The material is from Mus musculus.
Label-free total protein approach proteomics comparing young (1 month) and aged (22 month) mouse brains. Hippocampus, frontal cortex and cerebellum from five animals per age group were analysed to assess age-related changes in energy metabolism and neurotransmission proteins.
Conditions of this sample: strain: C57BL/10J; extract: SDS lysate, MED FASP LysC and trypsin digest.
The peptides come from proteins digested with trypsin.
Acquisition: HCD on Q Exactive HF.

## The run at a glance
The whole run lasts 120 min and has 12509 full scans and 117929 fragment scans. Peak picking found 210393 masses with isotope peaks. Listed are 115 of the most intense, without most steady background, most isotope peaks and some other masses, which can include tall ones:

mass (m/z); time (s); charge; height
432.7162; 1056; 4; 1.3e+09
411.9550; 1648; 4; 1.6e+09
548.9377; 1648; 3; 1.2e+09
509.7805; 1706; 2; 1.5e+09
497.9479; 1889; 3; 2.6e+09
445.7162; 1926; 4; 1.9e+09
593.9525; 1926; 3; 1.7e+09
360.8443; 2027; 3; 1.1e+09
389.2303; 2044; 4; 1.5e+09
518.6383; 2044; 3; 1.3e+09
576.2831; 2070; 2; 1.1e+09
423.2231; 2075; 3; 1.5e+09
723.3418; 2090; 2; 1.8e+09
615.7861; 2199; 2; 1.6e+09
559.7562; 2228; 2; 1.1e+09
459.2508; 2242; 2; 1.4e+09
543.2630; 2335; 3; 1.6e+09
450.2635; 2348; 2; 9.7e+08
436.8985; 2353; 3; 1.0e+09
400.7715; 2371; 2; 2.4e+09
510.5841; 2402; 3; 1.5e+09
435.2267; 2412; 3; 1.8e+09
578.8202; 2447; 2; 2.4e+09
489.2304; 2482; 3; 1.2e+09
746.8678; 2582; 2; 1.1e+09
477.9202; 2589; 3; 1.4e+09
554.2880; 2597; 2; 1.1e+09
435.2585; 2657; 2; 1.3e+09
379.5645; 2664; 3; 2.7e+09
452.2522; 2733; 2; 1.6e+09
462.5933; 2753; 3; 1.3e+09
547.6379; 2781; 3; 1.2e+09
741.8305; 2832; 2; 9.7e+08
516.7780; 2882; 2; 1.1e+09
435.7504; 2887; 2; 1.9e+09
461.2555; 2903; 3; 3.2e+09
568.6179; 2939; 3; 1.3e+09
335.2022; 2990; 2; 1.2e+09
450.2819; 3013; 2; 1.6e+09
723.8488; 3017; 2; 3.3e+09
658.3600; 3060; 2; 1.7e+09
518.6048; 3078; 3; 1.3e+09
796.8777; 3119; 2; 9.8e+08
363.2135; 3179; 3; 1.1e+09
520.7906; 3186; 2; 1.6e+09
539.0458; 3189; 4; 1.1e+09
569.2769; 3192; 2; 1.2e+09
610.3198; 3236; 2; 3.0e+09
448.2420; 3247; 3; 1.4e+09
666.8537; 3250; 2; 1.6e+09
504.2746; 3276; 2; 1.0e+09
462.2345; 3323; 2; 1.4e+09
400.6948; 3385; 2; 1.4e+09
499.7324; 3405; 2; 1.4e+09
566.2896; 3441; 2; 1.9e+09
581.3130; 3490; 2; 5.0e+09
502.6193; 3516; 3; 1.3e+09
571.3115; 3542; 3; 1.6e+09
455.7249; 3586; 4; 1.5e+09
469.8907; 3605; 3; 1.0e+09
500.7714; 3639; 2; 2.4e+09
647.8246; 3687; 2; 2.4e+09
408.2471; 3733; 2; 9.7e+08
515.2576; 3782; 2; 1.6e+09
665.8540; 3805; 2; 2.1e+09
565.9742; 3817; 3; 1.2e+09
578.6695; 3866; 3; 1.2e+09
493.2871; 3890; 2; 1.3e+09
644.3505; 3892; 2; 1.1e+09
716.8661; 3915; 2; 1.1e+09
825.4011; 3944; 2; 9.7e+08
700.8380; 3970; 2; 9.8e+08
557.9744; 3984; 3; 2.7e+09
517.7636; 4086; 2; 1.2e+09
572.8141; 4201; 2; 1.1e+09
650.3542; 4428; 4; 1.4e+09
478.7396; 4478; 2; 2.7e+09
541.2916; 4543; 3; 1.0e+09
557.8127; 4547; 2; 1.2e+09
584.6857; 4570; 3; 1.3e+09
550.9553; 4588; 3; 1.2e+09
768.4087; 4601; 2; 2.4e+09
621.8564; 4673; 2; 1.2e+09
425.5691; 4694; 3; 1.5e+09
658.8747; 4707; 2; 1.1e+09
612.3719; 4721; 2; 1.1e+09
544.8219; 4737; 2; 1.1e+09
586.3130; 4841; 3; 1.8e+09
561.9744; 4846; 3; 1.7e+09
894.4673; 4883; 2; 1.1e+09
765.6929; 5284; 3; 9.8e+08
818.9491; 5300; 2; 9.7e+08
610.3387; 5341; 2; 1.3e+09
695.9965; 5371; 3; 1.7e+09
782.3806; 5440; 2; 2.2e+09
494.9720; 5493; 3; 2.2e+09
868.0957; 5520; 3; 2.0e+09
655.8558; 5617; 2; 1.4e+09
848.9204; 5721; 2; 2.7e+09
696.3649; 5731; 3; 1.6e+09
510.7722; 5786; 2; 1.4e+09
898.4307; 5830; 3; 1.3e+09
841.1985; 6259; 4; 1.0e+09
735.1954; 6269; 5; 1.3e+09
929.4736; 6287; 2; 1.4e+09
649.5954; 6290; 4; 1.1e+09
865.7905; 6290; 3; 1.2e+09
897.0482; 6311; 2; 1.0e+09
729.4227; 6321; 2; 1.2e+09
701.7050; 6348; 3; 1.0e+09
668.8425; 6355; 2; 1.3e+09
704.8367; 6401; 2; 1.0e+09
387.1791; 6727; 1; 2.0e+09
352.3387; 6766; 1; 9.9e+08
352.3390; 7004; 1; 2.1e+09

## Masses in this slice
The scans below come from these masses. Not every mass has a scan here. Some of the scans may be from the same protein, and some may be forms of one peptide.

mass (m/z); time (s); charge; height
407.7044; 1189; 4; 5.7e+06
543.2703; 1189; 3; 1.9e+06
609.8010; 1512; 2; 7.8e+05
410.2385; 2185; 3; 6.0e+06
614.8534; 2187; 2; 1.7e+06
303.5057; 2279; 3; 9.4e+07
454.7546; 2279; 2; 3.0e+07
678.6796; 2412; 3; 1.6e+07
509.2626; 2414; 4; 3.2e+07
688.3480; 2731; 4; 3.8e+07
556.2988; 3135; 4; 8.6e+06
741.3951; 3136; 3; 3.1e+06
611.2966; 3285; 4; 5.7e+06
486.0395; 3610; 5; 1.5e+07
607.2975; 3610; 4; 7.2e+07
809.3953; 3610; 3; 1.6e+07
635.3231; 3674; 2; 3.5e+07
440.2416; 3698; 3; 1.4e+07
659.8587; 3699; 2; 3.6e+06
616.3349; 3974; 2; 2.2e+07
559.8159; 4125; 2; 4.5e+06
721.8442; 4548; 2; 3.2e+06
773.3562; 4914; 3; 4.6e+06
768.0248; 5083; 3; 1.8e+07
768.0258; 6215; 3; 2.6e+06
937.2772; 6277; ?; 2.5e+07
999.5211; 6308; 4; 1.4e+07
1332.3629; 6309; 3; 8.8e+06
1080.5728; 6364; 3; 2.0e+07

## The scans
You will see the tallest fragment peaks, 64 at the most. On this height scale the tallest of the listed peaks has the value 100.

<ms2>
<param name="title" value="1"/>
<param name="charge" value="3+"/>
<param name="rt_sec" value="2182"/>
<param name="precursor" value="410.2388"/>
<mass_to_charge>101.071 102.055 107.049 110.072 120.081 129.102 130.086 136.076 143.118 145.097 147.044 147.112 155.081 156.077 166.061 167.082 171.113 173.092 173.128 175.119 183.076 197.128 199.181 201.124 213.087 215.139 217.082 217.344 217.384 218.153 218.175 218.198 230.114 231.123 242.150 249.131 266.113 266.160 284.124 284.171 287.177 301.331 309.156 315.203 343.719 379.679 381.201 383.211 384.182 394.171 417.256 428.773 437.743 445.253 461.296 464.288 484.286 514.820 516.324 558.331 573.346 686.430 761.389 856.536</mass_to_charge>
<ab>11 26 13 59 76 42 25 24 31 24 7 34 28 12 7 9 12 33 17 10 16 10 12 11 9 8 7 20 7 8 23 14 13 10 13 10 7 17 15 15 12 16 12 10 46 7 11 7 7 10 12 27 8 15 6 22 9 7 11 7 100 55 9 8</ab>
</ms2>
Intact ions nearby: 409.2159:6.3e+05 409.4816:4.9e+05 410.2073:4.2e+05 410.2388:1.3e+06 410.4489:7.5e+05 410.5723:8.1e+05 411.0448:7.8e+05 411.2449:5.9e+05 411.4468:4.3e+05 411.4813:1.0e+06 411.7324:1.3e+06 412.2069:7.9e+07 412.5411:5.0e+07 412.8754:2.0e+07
Rank 1: EATAGIIGVNRK
Certainty: near certain, 99%
Peak identities: 102.06 a_1, 129.10 y_1-18, 130.09 y_1-17, 147.11 y_1, 173.09 a_2, 183.08 b_2-18, 230.11 TAG internal, 242.15 AGI internal, 284.12 b_3-18, 287.18 y_5(2+), 343.72 y_6(2+), 417.26 y_3, 428.77 y_8(2+), 464.29 y_9(2+), 516.32 y_4, 573.35 y_5, 686.43 y_6, 856.54 y_8

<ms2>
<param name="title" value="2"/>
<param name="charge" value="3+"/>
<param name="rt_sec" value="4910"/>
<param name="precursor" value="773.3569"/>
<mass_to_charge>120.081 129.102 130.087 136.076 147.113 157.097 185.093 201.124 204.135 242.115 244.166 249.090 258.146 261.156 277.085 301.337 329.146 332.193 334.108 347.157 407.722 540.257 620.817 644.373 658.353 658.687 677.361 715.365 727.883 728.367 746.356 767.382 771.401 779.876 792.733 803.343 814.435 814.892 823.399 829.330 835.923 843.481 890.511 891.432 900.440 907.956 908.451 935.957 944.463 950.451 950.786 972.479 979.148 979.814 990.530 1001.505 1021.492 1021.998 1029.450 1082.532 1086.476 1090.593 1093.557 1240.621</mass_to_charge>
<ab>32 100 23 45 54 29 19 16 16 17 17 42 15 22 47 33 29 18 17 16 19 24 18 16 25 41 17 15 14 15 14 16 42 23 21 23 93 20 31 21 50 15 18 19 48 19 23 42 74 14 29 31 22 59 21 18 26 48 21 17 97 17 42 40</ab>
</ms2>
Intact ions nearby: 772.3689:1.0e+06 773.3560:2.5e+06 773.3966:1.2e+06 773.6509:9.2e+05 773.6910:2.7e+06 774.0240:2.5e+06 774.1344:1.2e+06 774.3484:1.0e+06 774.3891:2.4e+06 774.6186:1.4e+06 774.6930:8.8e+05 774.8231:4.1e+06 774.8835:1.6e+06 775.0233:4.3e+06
Rank 1: M[+15.9949]EGNAEESTLFCFAVRGQAGGK
Certainty: near certain, 99%
Peak identities: 120.08 immonium F, 129.10 y_1-18, 130.09 y_1-17, 147.11 y_1, 204.14 y_2, 249.09 a_2, 261.16 y_3, 277.09 b_2, 332.19 y_4, 334.11 b_3, 620.82 y_12(2+), 677.36 y_13(2+), 727.88 y_14(2+), 771.40 y_15(2+), 835.92 y_16(2+), 843.48 y_9, 891.43 y_17-18(2+), 900.44 y_17(2+), 935.96 y_18(2+), 1021.49 y_20(2+), 1022.00 y_20(2+) 13C, 1029.45 b_19(2+), 1086.48 b_21(2+), 1093.56 y_11, 1240.62 y_12

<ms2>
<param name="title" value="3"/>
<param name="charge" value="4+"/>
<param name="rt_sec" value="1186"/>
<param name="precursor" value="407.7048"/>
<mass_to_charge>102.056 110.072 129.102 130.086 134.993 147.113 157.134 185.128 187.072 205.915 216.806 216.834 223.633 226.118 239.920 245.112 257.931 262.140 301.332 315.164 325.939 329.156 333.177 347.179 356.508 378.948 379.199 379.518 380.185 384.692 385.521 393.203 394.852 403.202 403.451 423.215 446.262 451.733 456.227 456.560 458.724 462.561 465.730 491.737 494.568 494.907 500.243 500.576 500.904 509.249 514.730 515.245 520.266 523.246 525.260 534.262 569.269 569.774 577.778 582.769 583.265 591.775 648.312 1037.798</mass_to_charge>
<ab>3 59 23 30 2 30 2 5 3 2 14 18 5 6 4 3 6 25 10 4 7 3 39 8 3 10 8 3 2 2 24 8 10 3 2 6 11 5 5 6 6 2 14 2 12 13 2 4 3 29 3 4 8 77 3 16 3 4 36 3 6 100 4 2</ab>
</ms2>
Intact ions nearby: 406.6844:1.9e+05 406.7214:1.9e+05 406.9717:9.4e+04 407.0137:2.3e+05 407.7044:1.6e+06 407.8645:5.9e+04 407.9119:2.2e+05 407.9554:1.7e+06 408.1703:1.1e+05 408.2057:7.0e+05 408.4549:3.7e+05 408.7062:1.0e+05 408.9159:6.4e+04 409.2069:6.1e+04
Rank 1: DGRSNVRMEHIADK
Certainty: near certain, 99%
Peak identities: 102.06 immonium E, 110.07 immonium H, 129.10 y_1-18, 130.09 y_1-17, 147.11 y_1, 157.13 IA-28 internal, 185.13 IA internal, 187.07 AD internal, 223.63 y_4(2+), 245.11 y_2-17, 262.14 y_2, 315.16 y_3-18, 329.16 b_3, 333.18 y_3, 378.95 y_13(4+), 379.20 y_13(4+) 13C, 384.69 b_7-17(2+), 393.20 b_7(2+), 394.85 b_10(3+), 403.20 parent-18(4+), 403.45 parent-17(4+), 446.26 y_4, 456.23 b_12(3+), 456.56 b_12(3+) 13C, 458.72 b_8(2+), 491.74 y_8-17(2+), 494.57 b_13(3+), 494.91 b_13(3+) 13C, 514.73 b_9-17(2+), 523.25 b_9(2+), 582.77 b_10-18(2+), 583.27 b_10-17(2+), 591.78 b_10(2+), 648.31 b_11(2+)

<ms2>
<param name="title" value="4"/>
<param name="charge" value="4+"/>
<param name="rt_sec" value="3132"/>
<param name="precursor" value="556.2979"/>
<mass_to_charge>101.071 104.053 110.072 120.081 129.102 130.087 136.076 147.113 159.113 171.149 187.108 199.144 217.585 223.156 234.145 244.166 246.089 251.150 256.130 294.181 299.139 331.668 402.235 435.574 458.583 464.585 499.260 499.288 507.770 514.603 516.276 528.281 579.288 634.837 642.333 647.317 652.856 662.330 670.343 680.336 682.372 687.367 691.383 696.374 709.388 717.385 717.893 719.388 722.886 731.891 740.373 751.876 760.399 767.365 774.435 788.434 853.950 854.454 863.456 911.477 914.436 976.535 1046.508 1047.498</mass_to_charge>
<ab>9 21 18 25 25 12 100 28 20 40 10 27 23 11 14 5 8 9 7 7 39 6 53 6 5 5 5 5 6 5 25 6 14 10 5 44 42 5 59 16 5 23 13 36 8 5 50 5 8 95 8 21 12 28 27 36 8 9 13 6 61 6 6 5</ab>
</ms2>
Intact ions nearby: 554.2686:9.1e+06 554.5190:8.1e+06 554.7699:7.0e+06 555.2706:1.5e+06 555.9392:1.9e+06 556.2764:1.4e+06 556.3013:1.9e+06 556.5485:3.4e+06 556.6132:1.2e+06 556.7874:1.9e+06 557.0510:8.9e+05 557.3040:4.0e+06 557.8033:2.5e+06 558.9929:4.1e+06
Rank 1: PSNPIRRPISADSAIMNPASK
Certainty: very likely, 90%
Peak identities: 104.05 immonium M, 129.10 y_1-18, 130.09 y_1-17, 147.11 y_1, 234.15 y_2, 246.09 MN internal, 256.13 PAS internal, 402.24 y_4, 435.57 b_12(3+), 464.59 b_13(3+), 516.28 y_5, 647.32 y_6, 652.86 b_12(2+), 687.37 b_13-18(2+), 696.37 b_13(2+), 722.89 b_14-18(2+), 731.89 b_14(2+), 760.40 y_7, 788.43 b_15(2+), 853.95 b_16(2+), 854.45 b_16(2+) 13C

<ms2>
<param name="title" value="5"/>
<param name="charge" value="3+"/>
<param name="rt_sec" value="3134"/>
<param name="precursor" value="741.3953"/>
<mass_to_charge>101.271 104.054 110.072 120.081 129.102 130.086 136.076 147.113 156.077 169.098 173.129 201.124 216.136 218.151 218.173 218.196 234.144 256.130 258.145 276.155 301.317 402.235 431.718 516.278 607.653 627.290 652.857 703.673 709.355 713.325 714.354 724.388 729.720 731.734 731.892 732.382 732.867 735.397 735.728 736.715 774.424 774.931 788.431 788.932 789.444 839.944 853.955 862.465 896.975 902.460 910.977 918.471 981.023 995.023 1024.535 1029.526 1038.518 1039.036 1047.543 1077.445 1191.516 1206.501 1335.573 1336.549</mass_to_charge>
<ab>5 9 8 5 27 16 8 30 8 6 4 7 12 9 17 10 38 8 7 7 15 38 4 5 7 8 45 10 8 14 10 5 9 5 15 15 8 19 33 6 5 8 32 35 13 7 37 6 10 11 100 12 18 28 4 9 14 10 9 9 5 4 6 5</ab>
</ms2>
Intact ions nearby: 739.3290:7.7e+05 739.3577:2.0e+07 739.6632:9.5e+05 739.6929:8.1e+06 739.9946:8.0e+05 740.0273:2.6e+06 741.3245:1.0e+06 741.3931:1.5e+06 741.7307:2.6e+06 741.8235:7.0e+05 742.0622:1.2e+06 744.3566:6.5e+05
Same neutral mass as scan 4, in a different charge state and at about the same time. The peaks in common include that scan's b_12(2+), b_14(2+), b_15(2+), b_16(2+), y_1, y_2, y_4 and y_5.
Rank 1: PSNPIRRPISADSAIMNPASK
Certainty: very likely, 90%
Peak identities: 104.05 immonium M, 129.10 y_1-18, 130.09 y_1-17, 147.11 y_1, 169.10 PA internal, 173.13 IS-28 internal, 201.12 IS internal, 216.14 y_2-18, 234.14 y_2, 256.13 PAS internal, 402.24 y_4, 516.28 y_5, 652.86 b_12(2+), 731.89 b_14(2+), 735.40 parent-18(3+), 735.73 parent-18(3+) 13C, 788.43 b_15(2+), 788.93 b_15(2+) 13C, 853.96 b_16(2+), 902.46 b_17-17(2+), 910.98 b_17(2+), 918.47 y_9, 995.02 b_19(2+), 1029.53 b_20-18(2+)

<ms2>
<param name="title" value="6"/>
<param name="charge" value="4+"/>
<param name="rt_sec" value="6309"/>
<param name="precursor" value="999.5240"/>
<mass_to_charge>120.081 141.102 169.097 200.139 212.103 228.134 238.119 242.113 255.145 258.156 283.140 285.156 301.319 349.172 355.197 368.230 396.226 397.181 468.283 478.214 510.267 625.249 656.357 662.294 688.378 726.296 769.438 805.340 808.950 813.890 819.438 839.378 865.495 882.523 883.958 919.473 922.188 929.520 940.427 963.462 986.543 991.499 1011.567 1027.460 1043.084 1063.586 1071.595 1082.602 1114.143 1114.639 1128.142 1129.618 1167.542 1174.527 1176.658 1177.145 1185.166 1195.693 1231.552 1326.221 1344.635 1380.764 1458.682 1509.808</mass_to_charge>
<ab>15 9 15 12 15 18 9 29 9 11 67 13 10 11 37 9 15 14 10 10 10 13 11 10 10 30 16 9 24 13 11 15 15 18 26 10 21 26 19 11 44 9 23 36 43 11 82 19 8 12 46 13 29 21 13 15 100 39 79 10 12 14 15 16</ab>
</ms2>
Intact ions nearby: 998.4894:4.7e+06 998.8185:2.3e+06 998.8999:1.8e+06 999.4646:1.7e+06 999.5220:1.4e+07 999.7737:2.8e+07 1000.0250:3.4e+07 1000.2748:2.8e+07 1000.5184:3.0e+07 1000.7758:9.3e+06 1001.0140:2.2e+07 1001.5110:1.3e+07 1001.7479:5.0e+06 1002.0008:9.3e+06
Rank 1: [+42.0106]-AQILPIRFQEHLQLQNLGINPANIGFSTLTM[+15.9949]ESDK
Certainty: near certain, 99%
Peak identities: 120.08 immonium F, 141.10 PA-28 internal, 169.10 PA internal, 200.14 NL-28 internal, 212.10 NP internal, 228.13 NL internal, 242.11 b_2, 283.14 NPA internal, 285.16 NLG internal, 349.17 y_3, 355.20 b_3, 396.23 INPA internal, 397.18 NPAN internal, 468.28 b_4, 478.21 y_4, 625.25 y_5, 662.29 y_6-64, 688.38 b_11(2+), 726.30 y_6, 808.95 b_13(2+), 813.89 y_15(2+), 839.38 y_7, 865.50 b_14(2+), 922.19 b_24(3+), 929.52 b_15(2+), 940.43 y_8, 963.46 y_9-64, 986.54 b_16(2+), 1027.46 y_9, 1043.08 b_17(2+), 1071.60 b_18(2+), 1128.14 b_19(2+), 1174.53 y_10, 1185.17 b_20(2+), 1231.55 y_11, 1326.22 b_23(2+), 1344.64 y_12, 1458.68 y_13

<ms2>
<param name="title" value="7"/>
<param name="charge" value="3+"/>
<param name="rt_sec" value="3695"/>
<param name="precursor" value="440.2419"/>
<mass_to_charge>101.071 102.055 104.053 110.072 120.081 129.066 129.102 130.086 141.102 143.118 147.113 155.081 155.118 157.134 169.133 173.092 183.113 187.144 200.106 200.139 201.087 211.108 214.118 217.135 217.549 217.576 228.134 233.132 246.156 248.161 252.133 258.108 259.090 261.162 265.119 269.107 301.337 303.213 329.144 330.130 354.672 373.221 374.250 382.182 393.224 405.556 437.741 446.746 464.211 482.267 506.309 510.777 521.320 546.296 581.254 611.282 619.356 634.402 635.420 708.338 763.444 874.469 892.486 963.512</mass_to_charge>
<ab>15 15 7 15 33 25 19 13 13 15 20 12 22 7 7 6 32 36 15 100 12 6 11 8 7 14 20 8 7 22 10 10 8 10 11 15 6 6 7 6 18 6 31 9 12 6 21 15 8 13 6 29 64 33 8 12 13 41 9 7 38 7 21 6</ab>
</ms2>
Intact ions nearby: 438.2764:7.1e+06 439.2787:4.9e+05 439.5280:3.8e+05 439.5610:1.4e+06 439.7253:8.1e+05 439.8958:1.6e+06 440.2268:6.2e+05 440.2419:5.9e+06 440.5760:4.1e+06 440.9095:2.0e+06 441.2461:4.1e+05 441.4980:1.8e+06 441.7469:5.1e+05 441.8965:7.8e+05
Rank 1: NLAGAEELFARK
Certainty: near certain, 99%
Peak identities: 101.07 AG-28 internal, 102.06 immonium E, 120.08 immonium F, 129.07 AG internal, 129.10 y_1-18, 130.09 y_1-17, 147.11 y_1, 173.09 AE-28 internal, 200.14 a_2, 201.09 AE internal, 211.11 b_2-17, 228.13 b_2, 258.11 GAE internal, 259.09 EE internal, 261.16 y_4(2+), 303.21 y_2, 329.14 AGAE internal, 330.13 AEE internal, 373.22 y_6-18(2+), 374.25 y_3, 437.74 y_7-18(2+), 446.75 y_7(2+), 482.27 y_8(2+), 510.78 y_9(2+), 521.32 y_4, 546.30 y_10(2+), 634.40 y_5, 763.44 y_6, 874.47 y_7-18, 892.49 y_7

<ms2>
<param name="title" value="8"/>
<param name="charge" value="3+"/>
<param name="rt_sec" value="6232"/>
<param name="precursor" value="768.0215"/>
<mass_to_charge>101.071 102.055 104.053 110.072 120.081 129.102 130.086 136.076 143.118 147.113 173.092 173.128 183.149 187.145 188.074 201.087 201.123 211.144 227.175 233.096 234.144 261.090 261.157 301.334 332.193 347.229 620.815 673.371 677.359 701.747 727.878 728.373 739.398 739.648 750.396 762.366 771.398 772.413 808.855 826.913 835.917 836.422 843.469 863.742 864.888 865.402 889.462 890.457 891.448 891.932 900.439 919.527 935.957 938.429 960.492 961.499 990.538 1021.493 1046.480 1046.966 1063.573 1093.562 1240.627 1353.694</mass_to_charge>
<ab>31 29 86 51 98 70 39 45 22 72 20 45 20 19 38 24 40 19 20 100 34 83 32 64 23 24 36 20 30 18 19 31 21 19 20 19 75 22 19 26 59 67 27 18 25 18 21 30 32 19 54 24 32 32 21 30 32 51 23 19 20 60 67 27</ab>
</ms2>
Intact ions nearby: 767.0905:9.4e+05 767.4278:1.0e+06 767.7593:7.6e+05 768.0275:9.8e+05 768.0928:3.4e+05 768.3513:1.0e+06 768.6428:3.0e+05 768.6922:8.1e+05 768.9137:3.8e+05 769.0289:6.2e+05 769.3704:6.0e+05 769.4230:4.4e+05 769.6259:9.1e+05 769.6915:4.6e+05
Against scan 2, the neutral mass is about 16.01 Da lighter. The peaks in common include that scan's y_12(2+), y_13(2+), y_14(2+), y_15(2+), y_16(2+), y_17(2+), y_18(2+) and y_20(2+).
Rank 1: MEGNAEESTLFCFAVRGQAGGK
Certainty: near certain, 99%
Peak identities: 101.07 immonium Q, 102.06 immonium E, 104.05 immonium M, 120.08 immonium F, 129.10 y_1-18, 130.09 y_1-17, 147.11 y_1, 173.09 AE-28 internal, 201.09 AE internal, 233.10 a_2, 261.09 b_2, 261.16 y_3, 332.19 y_4, 620.82 y_12(2+), 673.37 y_7, 677.36 y_13(2+), 727.88 y_14(2+), 728.37 y_14(2+) 13C, 771.40 y_15(2+), 826.91 y_16-18(2+), 835.92 y_16(2+), 836.42 y_16(2+) 13C, 843.47 y_9, 891.45 y_17-18(2+), 891.93 y_17-17(2+), 900.44 y_17(2+), 935.96 y_18(2+), 990.54 y_10, 1021.49 y_20(2+), 1093.56 y_11, 1240.63 y_12, 1353.69 y_13

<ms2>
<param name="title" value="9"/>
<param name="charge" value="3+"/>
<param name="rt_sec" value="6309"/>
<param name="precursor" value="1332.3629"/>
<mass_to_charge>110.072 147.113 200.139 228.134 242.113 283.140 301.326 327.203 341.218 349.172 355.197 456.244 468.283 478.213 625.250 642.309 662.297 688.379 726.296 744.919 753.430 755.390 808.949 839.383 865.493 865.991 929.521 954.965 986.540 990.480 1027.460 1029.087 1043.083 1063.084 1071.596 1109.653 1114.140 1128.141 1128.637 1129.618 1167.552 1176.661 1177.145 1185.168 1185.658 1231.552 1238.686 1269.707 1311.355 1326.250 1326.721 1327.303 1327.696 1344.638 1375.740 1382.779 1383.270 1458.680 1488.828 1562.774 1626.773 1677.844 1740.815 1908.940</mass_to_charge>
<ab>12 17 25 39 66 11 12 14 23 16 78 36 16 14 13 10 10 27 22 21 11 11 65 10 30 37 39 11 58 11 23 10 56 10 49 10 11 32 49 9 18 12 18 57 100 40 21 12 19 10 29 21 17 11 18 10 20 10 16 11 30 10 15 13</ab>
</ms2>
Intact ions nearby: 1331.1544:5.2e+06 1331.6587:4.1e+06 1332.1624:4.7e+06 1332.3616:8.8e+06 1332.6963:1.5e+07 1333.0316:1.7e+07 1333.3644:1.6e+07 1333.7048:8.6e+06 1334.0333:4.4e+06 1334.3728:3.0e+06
The same neutral mass as scan 6, at another charge and at about the same time. The peaks in common include that scan's y_4, y_5, y_6, y_7, y_9, y_11, y_12 and y_13.
Rank 1: [+42.0106]-AQILPIRFQEHLQLQNLGINPANIGFSTLTM[+15.9949]ESDK
Certainty: near certain, 99%
Peak identities: 110.07 immonium H, 147.11 y_1, 200.14 NL-28 internal, 228.13 NL internal, 242.11 b_2, 283.14 NPA internal, 327.20 a_3, 349.17 y_3, 355.20 b_3, 468.28 b_4, 478.21 y_4, 625.25 y_5, 662.30 y_6-64, 688.38 b_11(2+), 726.30 y_6, 744.92 b_12(2+), 808.95 b_13(2+), 839.38 y_7, 865.49 b_14(2+), 865.99 b_14(2+) 13C, 929.52 b_15(2+), 986.54 b_16(2+), 1027.46 y_9, 1043.08 b_17(2+), 1063.08 b_18-17(2+), 1071.60 b_18(2+), 1109.65 b_9, 1128.14 b_19(2+), 1128.64 b_19(2+) 13C, 1167.55 y_11-64, 1185.17 b_20(2+), 1231.55 y_11, 1238.69 b_10, 1344.64 y_12, 1375.74 b_11, 1382.78 b_24(2+), 1383.27 b_24(2+) 13C, 1458.68 y_13, 1488.83 b_12, 1562.77 y_15-64, 1626.77 y_15, 1740.82 y_16

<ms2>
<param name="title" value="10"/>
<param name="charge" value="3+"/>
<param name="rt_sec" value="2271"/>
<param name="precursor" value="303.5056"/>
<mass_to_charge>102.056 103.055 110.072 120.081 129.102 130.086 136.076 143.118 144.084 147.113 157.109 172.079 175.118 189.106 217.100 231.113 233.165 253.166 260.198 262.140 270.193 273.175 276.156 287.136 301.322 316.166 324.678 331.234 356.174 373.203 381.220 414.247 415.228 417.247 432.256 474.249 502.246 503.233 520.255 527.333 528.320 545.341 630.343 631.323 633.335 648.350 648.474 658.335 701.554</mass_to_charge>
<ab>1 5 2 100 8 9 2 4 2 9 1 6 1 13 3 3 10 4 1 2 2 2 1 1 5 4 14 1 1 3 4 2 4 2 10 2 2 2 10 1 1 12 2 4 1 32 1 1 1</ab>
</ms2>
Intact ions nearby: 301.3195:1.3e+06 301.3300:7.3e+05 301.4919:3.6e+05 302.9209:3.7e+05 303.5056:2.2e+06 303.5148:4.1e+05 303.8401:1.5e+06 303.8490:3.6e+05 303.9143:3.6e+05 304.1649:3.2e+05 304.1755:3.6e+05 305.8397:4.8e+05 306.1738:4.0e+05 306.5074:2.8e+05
Rank 1: FICIREK
Certainty: near certain, 99%
Peak identities: 102.06 immonium E, 120.08 immonium F, 129.10 y_1-18, 130.09 y_1-17, 147.11 y_1, 189.11 IC-28 internal, 217.10 IC internal, 233.17 a_2, 270.19 IR internal, 273.18 y_4(2+), 276.16 y_2, 316.17 y_5-17(2+), 324.68 y_5(2+), 373.20 CIR internal, 381.22 y_6(2+), 414.25 y_3-18, 415.23 y_3-17, 432.26 y_3, 502.25 CIRE internal, 527.33 y_4-18, 545.34 y_4, 630.34 y_5-18, 631.32 y_5-17, 648.35 y_5

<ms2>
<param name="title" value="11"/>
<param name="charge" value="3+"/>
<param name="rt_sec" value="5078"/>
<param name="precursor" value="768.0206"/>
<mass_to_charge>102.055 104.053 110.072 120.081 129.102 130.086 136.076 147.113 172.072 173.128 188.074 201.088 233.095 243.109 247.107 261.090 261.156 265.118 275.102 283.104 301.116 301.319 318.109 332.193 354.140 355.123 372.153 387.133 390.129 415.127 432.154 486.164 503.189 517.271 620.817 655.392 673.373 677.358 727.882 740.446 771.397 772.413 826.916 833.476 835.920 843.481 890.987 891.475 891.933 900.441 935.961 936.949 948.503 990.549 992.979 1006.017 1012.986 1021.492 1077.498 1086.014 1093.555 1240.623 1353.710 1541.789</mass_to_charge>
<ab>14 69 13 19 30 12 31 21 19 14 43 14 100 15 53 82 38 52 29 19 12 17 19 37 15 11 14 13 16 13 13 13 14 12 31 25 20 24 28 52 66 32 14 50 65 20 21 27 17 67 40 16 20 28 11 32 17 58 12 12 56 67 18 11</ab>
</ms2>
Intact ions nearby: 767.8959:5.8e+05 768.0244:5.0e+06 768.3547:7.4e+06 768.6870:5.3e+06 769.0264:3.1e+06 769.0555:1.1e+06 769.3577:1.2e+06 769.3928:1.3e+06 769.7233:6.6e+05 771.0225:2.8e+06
Same precursor as scan 8, but 19 min earlier. Recurring here: that scan's y_13, y_13(2+), y_14(2+), y_15(2+), y_16(2+), y_17(2+), y_18(2+) and y_20(2+).
Rank 1: MEGNAEESTLFCFAVRGQAGGK
Certainty: very likely, 90%
Peak identities: 102.06 immonium E, 104.05 immonium M, 120.08 immonium F, 129.10 y_1-18, 130.09 y_1-17, 147.11 y_1, 172.07 GN internal, 201.09 AE internal, 233.10 a_2, 243.11 GNA internal, 261.09 b_2, 261.16 y_3, 283.10 EGN-18 internal, 301.12 EGN internal, 318.11 b_3, 332.19 y_4, 372.15 EGNA internal, 415.13 b_4-17, 432.15 b_4, 486.16 b_5-17, 503.19 b_5, 517.27 y_6, 620.82 y_12(2+), 673.37 y_7, 677.36 y_13(2+), 727.88 y_14(2+), 771.40 y_15(2+), 826.92 y_16-18(2+), 835.92 y_16(2+), 843.48 y_9, 891.93 y_17-17(2+), 900.44 y_17(2+), 935.96 y_18(2+), 990.55 y_10, 992.98 y_19(2+), 1012.99 y_20-17(2+), 1021.49 y_20(2+), 1077.50 y_21-17(2+), 1086.01 y_21(2+), 1093.56 y_11, 1240.62 y_12, 1353.71 y_13, 1541.79 y_15

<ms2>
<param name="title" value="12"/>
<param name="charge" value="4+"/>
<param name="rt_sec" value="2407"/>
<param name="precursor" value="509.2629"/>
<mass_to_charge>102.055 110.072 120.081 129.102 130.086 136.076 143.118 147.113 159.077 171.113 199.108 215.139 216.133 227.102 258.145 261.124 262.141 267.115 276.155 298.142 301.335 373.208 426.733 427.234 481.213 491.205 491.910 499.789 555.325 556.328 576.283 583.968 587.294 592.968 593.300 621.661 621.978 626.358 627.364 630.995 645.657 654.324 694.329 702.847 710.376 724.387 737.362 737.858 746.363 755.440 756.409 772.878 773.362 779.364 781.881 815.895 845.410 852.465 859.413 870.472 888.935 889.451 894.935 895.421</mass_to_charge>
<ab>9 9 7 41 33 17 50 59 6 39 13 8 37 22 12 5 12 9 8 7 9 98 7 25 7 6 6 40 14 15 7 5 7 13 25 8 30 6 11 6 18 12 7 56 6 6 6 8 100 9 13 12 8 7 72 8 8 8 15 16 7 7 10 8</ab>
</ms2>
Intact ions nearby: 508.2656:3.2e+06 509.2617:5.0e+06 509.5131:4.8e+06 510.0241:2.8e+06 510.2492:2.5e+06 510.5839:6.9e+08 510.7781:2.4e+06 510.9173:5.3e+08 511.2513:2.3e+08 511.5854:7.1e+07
Rank 1: VASPSGLRDSTVRYGDPEK
Certainty: very likely, 90%
Peak identities: 102.06 immonium E, 129.10 y_1-18, 130.09 y_1-17, 136.08 immonium Y, 143.12 a_2, 147.11 y_1, 171.11 b_2, 258.15 b_3, 276.16 y_2, 373.21 y_3, 576.28 y_10(2+), 592.97 y_16(3+), 593.30 y_16(3+) 13C, 621.98 y_17(3+), 645.66 y_18(3+), 702.85 y_12-18(2+)

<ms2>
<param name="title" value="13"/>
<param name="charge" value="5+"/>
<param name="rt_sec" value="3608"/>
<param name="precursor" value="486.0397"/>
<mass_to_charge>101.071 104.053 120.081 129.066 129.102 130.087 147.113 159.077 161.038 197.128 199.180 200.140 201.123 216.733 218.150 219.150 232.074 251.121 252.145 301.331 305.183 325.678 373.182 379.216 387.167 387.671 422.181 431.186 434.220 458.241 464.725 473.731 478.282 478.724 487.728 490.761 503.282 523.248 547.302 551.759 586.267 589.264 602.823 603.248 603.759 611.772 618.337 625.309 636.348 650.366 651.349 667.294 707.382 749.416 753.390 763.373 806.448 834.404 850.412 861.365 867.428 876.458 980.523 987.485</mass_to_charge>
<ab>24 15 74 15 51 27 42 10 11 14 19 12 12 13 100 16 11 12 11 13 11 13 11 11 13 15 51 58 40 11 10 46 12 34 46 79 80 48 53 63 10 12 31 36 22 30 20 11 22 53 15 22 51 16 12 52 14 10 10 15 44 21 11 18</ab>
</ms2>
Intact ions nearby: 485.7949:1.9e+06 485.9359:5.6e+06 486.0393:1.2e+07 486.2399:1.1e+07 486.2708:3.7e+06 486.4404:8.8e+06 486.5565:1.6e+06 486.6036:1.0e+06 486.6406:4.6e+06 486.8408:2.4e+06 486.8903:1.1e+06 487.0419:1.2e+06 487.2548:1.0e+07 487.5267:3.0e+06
Rank 1: MFDRHSSLAGCQIINYRTDAK
Certainty: near certain, 99%
Peak identities: 101.07 immonium Q, 104.05 immonium M, 120.08 immonium F, 129.07 AG internal, 129.10 y_1-18, 130.09 y_1-17, 147.11 y_1, 161.04 GC internal, 200.14 y_2-18, 201.12 y_2-17, 218.15 y_2, 232.07 CQ internal, 251.12 a_2, 373.18 RTD internal, 387.67 b_6(2+), 422.18 b_7-18(2+), 431.19 b_7(2+), 434.22 y_4, 458.24 CQII internal, 478.72 b_8-18(2+), 487.73 b_8(2+), 490.76 y_8(2+), 523.25 b_9(2+), 547.30 y_9(2+), 551.76 b_10(2+), 602.82 y_10-17(2+), 667.29 b_12(2+), 753.39 y_6, 850.41 y_7-17, 861.37 b_7, 867.43 y_7, 980.52 y_8

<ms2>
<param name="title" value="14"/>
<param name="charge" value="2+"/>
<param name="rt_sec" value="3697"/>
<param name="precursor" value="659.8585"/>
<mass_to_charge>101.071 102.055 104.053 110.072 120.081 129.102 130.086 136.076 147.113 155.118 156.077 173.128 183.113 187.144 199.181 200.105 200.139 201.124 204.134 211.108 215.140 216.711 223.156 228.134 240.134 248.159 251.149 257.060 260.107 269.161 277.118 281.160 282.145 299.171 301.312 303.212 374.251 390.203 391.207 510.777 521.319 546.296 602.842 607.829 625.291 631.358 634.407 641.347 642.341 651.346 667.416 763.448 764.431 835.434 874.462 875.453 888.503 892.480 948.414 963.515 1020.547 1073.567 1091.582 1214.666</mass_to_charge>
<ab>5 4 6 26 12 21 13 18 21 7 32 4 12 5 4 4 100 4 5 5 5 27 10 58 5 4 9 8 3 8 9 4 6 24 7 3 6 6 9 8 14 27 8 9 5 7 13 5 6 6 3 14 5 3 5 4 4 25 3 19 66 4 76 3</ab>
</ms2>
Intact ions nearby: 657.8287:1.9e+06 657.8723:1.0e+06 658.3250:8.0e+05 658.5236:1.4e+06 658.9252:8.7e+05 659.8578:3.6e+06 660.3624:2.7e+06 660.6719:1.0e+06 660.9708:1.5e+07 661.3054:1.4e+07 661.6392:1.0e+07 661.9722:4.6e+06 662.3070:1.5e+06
Same neutral mass as scan 7, in a different charge state and at about the same time. Recurring here: scan 7's y_2, y_3, y_4, y_5, y_6, y_7, y_9(2+) and y_10(2+).
Rank 1: NLAGAEELFARK
Certainty: near certain, 99%
Peak identities: 102.06 immonium E, 120.08 immonium F, 129.10 y_1-18, 130.09 y_1-17, 147.11 y_1, 200.14 a_2, 211.11 b_2-17, 228.13 b_2, 281.16 b_3-18, 282.15 b_3-17, 299.17 b_3, 303.21 y_2, 374.25 y_3, 390.20 ELF internal, 510.78 y_9(2+), 521.32 y_4, 546.30 y_10(2+), 602.84 y_11(2+), 634.41 y_5, 651.35 parent-17(2+), 763.45 y_6, 875.45 y_7-17, 892.48 y_7, 963.52 y_8, 1020.55 y_9, 1073.57 y_10-18, 1091.58 y_10

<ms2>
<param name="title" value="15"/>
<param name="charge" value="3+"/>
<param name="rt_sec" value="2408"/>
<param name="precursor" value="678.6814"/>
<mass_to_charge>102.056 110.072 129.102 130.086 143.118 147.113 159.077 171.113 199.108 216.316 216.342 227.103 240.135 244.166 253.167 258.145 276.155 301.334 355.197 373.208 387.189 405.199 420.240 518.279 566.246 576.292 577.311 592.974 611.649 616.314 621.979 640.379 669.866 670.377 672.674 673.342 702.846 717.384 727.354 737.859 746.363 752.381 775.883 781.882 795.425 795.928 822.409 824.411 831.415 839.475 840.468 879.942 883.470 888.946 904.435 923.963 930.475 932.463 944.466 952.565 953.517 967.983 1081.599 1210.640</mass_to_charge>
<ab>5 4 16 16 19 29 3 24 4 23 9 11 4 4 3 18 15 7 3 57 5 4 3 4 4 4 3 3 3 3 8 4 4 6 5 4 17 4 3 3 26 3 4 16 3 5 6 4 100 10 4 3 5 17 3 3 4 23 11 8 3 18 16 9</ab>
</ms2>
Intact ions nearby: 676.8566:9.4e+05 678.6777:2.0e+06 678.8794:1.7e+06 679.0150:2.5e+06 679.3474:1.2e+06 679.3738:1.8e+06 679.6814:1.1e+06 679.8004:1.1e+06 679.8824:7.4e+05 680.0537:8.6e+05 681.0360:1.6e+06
The same neutral mass as scan 12, at another charge and at about the same time. The peaks in common include scan 12's b_2, b_3, y_1, y_2, y_3, y_10(2+) and y_17(3+).
Rank 1: VASPSGLRDSTVRYGDPEK
Certainty: very likely, 90%
Peak identities: 102.06 immonium E, 129.10 y_1-18, 130.09 y_1-17, 143.12 a_2, 147.11 y_1, 159.08 AS internal, 171.11 b_2, 199.11 PE-28 internal, 227.10 PE internal, 240.14 b_3-18, 258.15 b_3, 276.16 y_2, 355.20 b_4, 373.21 y_3, 576.29 y_10(2+), 621.98 y_17(3+), 672.67 parent-18(3+), 702.85 y_12-18(2+), 822.41 b_16-18(2+), 831.42 b_16(2+), 879.94 b_17(2+), 883.47 b_9, 888.95 y_16(2+), 932.46 y_17(2+), 944.47 b_18(2+), 967.98 y_18(2+)
Probably co-isolated: LRQLEAQLEEK, charge 2, m/z 678.88; its peaks: 405.20 y_3, 518.28 y_4, 640.38 b_5, 839.48 b_7, 1081.60 b_9, 1210.64 b_10

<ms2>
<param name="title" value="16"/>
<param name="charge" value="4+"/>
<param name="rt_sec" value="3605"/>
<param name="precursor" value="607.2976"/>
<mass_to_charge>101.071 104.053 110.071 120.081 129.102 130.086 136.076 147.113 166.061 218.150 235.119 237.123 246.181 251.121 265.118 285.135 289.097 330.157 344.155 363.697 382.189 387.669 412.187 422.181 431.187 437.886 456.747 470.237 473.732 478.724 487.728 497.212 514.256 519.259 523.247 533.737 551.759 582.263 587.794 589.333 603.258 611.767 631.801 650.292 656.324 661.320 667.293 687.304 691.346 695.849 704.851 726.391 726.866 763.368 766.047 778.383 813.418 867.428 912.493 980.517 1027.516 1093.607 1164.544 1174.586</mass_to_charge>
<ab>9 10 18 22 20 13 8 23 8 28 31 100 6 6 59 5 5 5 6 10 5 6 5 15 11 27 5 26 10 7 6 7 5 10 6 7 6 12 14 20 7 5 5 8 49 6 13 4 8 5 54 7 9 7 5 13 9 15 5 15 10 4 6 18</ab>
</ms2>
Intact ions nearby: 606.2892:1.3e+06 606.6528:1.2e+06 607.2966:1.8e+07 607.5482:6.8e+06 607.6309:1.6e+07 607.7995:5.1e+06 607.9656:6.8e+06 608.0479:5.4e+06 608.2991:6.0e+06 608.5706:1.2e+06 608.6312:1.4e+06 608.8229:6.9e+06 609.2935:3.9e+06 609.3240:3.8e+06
The same neutral mass as scan 13, in a different charge state and at about the same time. Recurring here: scan 13's b_8(2+), b_9(2+), b_10(2+), b_12(2+), y_1, y_2, y_7 and y_8.
Rank 1: MFDRHSSLAGCQIINYRTDAK
Certainty: near certain, 99%
Peak identities: 101.07 immonium Q, 104.05 immonium M, 110.07 immonium H, 120.08 immonium F, 129.10 y_1-18, 130.09 y_1-17, 136.08 immonium Y, 147.11 y_1, 218.15 y_2, 251.12 a_2, 289.10 GCQ internal, 344.16 b_5(2+), 387.67 b_6(2+), 422.18 b_7-18(2+), 431.19 b_7(2+), 478.72 b_8-18(2+), 487.73 b_8(2+), 523.25 b_9(2+), 551.76 b_10(2+), 603.26 b_11(2+), 667.29 b_12(2+), 687.30 b_5, 691.35 y_12(2+), 726.87 y_13(2+), 867.43 y_7, 980.52 y_8, 1093.61 y_9
Probably co-isolated: TYFPHFDVSHGSAQVK, charge 3, m/z 607.30; its peaks: 246.18 y_2, 265.12 b_2, 412.19 b_3, 589.33 y_6, 726.39 y_7, 813.42 y_8, 912.49 y_9, 1027.52 y_10, 1174.59 y_11

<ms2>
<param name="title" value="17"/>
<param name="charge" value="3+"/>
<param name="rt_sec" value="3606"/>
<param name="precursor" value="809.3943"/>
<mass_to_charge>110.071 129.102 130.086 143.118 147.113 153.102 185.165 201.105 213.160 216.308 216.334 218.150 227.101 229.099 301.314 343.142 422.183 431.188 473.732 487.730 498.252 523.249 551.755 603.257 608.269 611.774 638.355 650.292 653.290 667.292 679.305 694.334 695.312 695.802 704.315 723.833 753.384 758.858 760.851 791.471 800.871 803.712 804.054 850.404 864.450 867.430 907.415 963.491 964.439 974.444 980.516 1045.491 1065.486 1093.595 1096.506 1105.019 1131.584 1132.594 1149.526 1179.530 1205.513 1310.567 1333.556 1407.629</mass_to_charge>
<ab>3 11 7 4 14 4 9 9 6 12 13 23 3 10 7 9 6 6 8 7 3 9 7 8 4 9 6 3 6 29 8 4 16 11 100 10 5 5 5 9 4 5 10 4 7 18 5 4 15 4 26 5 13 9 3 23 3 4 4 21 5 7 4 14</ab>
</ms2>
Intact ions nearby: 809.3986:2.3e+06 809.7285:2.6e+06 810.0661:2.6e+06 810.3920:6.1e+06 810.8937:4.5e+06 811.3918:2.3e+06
Same neutral mass as scan 16, in a different charge state and at about the same time. The peaks in common include that scan's b_10(2+), b_11(2+), b_12(2+), y_1, y_2, y_7, y_8 and y_9.
Rank 1: MFDRHSSLAGCQIINYRTDAK
Certainty: near certain, 99%
Peak identities: 110.07 immonium H, 129.10 y_1-18, 130.09 y_1-17, 147.11 y_1, 218.15 y_2, 422.18 b_7-18(2+), 431.19 b_7(2+), 487.73 b_8(2+), 523.25 b_9(2+), 551.76 b_10(2+), 603.26 b_11(2+), 667.29 b_12(2+), 723.83 b_13(2+), 753.38 y_6, 803.71 parent-17(3+), 850.40 y_7-17, 867.43 y_7, 963.49 y_8-17, 974.44 b_8, 980.52 y_8, 1045.49 b_9, 1093.60 y_9, 1096.51 b_19-17(2+), 1105.02 b_19(2+), 1205.51 b_11, 1333.56 b_12
Probably co-isolated: VLPMNTGVEAGETACK, charge 2, m/z 810.39; its peaks: 213.16 b_2, 608.27 y_6, 679.31 y_7, 907.42 y_9, 964.44 y_10, 1065.49 y_11, 1179.53 y_12, 1310.57 y_13, 1407.63 y_14

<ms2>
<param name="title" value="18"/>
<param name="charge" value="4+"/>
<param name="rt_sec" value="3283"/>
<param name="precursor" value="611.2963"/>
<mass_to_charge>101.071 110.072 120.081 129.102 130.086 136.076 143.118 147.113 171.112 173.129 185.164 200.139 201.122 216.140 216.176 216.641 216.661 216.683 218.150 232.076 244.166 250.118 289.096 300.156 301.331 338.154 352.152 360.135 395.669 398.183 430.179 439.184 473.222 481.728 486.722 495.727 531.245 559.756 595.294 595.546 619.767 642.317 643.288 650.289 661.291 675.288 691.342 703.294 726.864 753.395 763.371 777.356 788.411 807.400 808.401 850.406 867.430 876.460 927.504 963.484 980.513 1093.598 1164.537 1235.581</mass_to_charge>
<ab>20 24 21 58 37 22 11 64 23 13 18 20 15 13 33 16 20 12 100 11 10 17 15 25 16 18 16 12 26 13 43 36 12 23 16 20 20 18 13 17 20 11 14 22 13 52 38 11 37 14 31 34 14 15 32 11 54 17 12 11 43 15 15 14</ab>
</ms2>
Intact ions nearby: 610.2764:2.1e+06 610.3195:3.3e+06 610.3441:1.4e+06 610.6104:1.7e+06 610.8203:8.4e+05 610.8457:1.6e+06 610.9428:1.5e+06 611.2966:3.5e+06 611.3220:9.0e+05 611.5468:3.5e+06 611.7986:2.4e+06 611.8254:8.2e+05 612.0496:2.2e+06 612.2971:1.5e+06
Against scan 13, this peptide measures about 15.99 Da heavier. Shared peaks include scan 13's y_1, y_2, y_6, y_7 and y_8. Shifted by that mass, divided by the ion's charge: scan 13's b_6(2+) to 395.67, b_7(2+) to 439.18, b_8(2+) to 495.73, b_9(2+) to 531.25, b_10(2+) to 559.76.
Rank 1: M[+15.9949]FDRHSSLAGCQIINYRTDAK
Certainty: near certain, 99%
Peak identities: 101.07 immonium Q, 110.07 immonium H, 120.08 immonium F, 129.10 y_1-18, 130.09 y_1-17, 136.08 immonium Y, 147.11 y_1, 200.14 y_2-18, 201.12 y_2-17, 218.15 y_2, 232.08 CQ internal, 289.10 GCQ internal, 352.15 b_5(2+), 360.14 AGCQ internal, 395.67 b_6(2+), 430.18 b_7-18(2+), 439.18 b_7(2+), 486.72 b_8-18(2+), 495.73 b_8(2+), 531.25 b_9(2+), 559.76 b_10(2+), 595.29 parent-64(4+), 595.55 parent-64(4+) 13C, 675.29 b_12(2+), 691.34 y_12(2+), 703.29 b_5, 726.86 y_13(2+), 753.40 y_6, 850.41 y_7-17, 867.43 y_7, 963.48 y_8-17, 980.51 y_8, 1093.60 y_9

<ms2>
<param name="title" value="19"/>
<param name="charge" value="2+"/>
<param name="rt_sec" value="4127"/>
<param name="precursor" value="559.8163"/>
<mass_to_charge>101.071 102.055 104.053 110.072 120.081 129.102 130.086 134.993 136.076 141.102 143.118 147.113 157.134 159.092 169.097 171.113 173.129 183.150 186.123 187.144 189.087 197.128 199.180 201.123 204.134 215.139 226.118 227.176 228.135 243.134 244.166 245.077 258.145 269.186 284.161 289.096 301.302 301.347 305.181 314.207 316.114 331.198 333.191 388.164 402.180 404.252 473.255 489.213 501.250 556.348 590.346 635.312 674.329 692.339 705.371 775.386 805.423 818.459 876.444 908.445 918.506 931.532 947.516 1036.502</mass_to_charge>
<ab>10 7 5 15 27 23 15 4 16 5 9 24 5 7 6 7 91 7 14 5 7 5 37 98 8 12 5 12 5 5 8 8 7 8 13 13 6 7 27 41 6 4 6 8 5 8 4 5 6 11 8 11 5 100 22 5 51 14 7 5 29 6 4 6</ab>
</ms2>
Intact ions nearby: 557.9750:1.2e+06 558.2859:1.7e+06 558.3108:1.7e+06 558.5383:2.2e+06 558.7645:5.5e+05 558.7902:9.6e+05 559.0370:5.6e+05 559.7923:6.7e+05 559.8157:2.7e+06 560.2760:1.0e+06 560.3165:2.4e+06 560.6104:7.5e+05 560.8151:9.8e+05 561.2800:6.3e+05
Rank 1: SLLIGCQVTGK
Certainty: near certain, 99%
Peak identities: 101.07 immonium Q, 129.10 y_1-18, 130.09 y_1-17, 143.12 IG-28 internal, 147.11 y_1, 171.11 IG internal, 173.13 a_2, 186.12 y_2-18, 199.18 LL-28 internal, 201.12 b_2, 204.13 y_2, 227.18 LL internal, 228.14 QV internal, 258.15 y_5-17(2+), 289.10 GCQ internal, 305.18 y_3, 314.21 b_3, 388.16 GCQV internal, 402.18 IGCQ internal, 404.25 y_4, 635.31 y_6, 674.33 y_7-18, 692.34 y_7, 805.42 y_8, 918.51 y_9

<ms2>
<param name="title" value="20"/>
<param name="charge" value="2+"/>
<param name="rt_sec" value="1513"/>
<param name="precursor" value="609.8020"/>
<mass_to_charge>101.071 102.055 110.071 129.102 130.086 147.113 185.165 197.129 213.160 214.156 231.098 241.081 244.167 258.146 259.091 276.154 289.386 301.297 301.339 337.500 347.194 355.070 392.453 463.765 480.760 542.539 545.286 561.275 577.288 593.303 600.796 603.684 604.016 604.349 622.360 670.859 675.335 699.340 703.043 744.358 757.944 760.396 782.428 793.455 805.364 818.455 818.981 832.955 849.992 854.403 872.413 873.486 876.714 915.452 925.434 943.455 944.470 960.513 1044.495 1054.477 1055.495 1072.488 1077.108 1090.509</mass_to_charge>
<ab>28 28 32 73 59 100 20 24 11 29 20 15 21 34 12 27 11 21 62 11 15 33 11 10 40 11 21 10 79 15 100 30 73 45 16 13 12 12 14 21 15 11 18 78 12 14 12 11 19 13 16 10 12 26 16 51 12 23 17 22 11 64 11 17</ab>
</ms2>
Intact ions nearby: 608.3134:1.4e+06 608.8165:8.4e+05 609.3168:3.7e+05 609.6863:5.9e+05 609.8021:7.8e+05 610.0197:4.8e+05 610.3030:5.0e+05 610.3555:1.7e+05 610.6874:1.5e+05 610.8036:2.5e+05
Rank 1: EESLREQAEK
Certainty: near certain, 99%
Peak identities: 101.07 immonium Q, 102.06 a_1, 129.10 y_1-18, 130.09 y_1-17, 147.11 y_1, 231.10 a_2, 241.08 b_2-18, 258.15 y_2-18, 259.09 b_2, 276.15 y_2, 347.19 y_3, 480.76 y_8(2+), 545.29 y_9(2+), 600.80 parent-18(2+), 744.36 b_6, 760.40 y_6, 854.40 b_7-18, 872.41 b_7, 873.49 y_7, 915.45 a_8, 925.43 b_8-18, 943.46 b_8, 960.51 y_8, 1044.50 a_9, 1054.48 b_9-18, 1072.49 b_9

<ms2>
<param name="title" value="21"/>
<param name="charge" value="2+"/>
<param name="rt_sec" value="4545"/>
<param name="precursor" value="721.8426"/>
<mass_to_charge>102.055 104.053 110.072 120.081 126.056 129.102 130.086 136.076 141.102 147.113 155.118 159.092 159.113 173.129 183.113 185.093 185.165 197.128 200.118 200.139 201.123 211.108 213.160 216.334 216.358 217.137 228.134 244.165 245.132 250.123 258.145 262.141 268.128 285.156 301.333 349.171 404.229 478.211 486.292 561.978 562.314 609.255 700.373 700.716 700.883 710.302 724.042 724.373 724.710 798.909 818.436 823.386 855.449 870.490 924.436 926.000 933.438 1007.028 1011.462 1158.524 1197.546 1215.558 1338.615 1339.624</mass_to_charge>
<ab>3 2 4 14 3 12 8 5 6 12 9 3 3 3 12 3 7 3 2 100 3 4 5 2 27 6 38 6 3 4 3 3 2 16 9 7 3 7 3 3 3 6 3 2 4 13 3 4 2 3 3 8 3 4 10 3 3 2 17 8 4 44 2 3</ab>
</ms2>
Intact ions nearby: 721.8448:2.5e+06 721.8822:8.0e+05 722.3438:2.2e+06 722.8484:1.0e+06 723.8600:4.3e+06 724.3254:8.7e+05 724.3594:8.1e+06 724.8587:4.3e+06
Compared with scan 9, the neutral mass is about 2552.40 Da lighter. Shared peaks include that scan's y_1, y_3 and y_4.
Rank 1: NIGFSTLTMESDK
Certainty: near certain, 99%
Peak identities: 102.06 immonium E, 104.05 immonium M, 120.08 immonium F, 129.10 y_1-18, 130.09 y_1-17, 147.11 y_1, 200.14 a_2, 211.11 b_2-17, 228.13 b_2, 262.14 y_2, 268.13 b_3-17, 285.16 b_3, 349.17 y_3, 478.21 y_4, 609.26 y_5, 710.30 y_6, 823.39 y_7, 924.44 y_8, 1011.46 y_9, 1158.52 y_10, 1197.55 y_11-18, 1215.56 y_11

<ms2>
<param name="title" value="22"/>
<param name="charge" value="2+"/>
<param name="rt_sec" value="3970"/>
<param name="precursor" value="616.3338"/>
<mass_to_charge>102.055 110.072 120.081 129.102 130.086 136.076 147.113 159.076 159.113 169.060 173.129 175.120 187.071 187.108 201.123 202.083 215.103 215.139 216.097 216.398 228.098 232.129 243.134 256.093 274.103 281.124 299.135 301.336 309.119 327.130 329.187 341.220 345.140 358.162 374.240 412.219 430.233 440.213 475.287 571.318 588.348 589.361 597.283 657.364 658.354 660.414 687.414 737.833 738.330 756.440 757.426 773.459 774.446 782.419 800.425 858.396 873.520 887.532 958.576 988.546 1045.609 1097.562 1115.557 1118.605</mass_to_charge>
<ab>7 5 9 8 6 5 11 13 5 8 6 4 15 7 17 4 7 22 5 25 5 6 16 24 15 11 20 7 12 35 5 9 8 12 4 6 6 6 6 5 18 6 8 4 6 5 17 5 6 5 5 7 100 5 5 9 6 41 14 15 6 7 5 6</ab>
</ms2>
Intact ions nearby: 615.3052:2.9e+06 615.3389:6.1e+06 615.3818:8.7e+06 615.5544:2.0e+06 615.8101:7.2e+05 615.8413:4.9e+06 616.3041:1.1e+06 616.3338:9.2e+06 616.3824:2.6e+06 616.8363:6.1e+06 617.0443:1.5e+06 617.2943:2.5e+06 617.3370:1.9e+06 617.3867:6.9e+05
Rank 1: EGSALSVRISNV
Certainty: near certain, 99%
Peak identities: 102.06 a_1, 159.08 a_2, 159.11 SV-28 internal, 169.06 b_2-18, 173.13 LS-28 internal, 187.07 b_2, 187.11 SV internal, 201.12 LS internal, 202.08 SN internal, 215.10 y_2-17, 216.10 GSA internal, 232.13 y_2, 256.09 b_3-18, 274.10 b_3, 327.13 b_4-18, 345.14 b_4, 440.21 b_5-18, 571.32 y_5-17, 588.35 y_5, 687.41 y_6, 756.44 y_7-18, 757.43 y_7-17, 774.45 y_7, 782.42 b_8-18, 800.43 b_8, 887.53 y_8, 958.58 y_9, 1045.61 y_10, 1097.56 b_11-17

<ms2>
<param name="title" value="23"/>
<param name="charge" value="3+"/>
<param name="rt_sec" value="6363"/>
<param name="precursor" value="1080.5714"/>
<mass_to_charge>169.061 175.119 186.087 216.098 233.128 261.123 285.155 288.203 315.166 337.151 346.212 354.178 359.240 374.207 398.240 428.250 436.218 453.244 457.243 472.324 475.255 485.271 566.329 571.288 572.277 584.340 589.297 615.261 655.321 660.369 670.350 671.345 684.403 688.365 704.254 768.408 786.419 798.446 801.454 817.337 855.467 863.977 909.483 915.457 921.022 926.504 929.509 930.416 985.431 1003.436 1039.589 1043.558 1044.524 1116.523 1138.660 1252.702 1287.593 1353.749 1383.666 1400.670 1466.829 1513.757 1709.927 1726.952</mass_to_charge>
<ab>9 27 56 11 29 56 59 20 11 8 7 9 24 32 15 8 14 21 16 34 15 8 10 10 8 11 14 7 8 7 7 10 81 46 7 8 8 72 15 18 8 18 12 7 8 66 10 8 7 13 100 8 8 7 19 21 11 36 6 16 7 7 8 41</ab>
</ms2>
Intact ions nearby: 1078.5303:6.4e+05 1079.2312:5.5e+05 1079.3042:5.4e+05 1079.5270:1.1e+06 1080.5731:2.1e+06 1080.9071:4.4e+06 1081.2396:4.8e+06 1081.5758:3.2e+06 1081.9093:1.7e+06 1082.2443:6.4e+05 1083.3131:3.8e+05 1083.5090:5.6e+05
Rank 1: GQVLSVCVEEENIIPYITNVLQNPDLALR
Certainty: near certain, 99%
Peak identities: 169.06 b_2-17, 175.12 y_1, 186.09 b_2, 216.10 TN internal, 233.13 PY-28 internal, 261.12 PY internal, 285.16 b_3, 288.20 y_2, 315.17 TNV internal, 359.24 y_3, 374.21 IPY internal, 398.24 b_4, 428.25 QVLS internal, 453.24 LQNP internal, 472.32 y_4, 475.26 PYIT internal, 485.27 b_5, 566.33 b_6-18, 584.34 b_6, 589.30 PYITN internal, 684.40 y_6, 688.37 PYITNV internal, 768.41 b_8-18, 786.42 b_8, 798.45 y_7, 855.47 y_15-17(2+), 863.98 y_15(2+), 909.48 y_8-17, 915.46 b_9, 926.50 y_8, 1039.59 y_9, 1138.66 y_10, 1252.70 y_11, 1287.59 b_12, 1353.75 y_12, 1400.67 b_13, 1466.83 y_13, 1513.76 b_14, 1709.93 y_15-17, 1726.95 y_15

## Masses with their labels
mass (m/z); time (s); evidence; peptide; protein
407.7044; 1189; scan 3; DGRSNVRMEHIADK; Kcnj10
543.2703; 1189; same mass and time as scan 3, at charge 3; DGRSNVRMEHIADK; Kcnj10
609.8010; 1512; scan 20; EESLREQAEK; Kcnj10
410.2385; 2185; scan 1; EATAGIIGVNRK; Cltc
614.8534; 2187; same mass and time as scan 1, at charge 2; EATAGIIGVNRK; Cltc
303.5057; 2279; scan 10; FICIREK; Cltc
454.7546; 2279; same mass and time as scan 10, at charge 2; FICIREK; Cltc
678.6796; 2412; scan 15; VASPSGLRDSTVRYGDPEK; Kcnj10
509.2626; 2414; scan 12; VASPSGLRDSTVRYGDPEK; Kcnj10
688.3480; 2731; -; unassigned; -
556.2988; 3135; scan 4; PSNPIRRPISADSAIMNPASK; Cltc
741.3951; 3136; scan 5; PSNPIRRPISADSAIMNPASK; Cltc
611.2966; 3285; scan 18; M[+15.9949]FDRHSSLAGCQIINYRTDAK; Cltc
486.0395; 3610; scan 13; MFDRHSSLAGCQIINYRTDAK; Cltc
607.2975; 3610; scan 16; MFDRHSSLAGCQIINYRTDAK; Cltc
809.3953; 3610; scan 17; MFDRHSSLAGCQIINYRTDAK; Cltc
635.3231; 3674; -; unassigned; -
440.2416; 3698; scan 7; NLAGAEELFARK; Cltc
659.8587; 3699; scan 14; NLAGAEELFARK; Cltc
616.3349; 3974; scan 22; EGSALSVRISNV; Kcnj10
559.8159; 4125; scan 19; SLLIGCQVTGK; Kcnj10
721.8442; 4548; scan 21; NIGFSTLTMESDK; Cltc
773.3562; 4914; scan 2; M[+15.9949]EGNAEESTLFCFAVRGQAGGK; Cltc
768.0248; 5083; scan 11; MEGNAEESTLFCFAVRGQAGGK; Cltc
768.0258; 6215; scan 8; MEGNAEESTLFCFAVRGQAGGK; Cltc
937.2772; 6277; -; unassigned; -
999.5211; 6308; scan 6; [+42.0106]-AQILPIRFQEHLQLQNLGINPANIGFSTLTM[+15.9949]ESDK; Cltc
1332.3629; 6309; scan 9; [+42.0106]-AQILPIRFQEHLQLQNLGINPANIGFSTLTM[+15.9949]ESDK; Cltc
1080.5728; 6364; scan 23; GQVLSVCVEEENIIPYITNVLQNPDLALR; Cltc

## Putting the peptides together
- Scans 1, 2, 4, 5, 6, 7, 8, 9, 10, 11, 13, 14, 16, 17, 18, 21 and 23: 9 peptides of Clathrin heavy chain 1 (Cltc, Q68FD5). These scans cover residues 2-43, 58-78, 141-161, 206-227, 310-350 and 356-367 of its 1675 residues.
- Scans 3, 12, 15, 19, 20 and 22: 5 peptides of ATP-sensitive inward rectifier potassium channel 10 (Kcnj10, Q9JM63). These scans cover residues 34-47, 206-216, 336-354 and 358-379 of its 379 residues.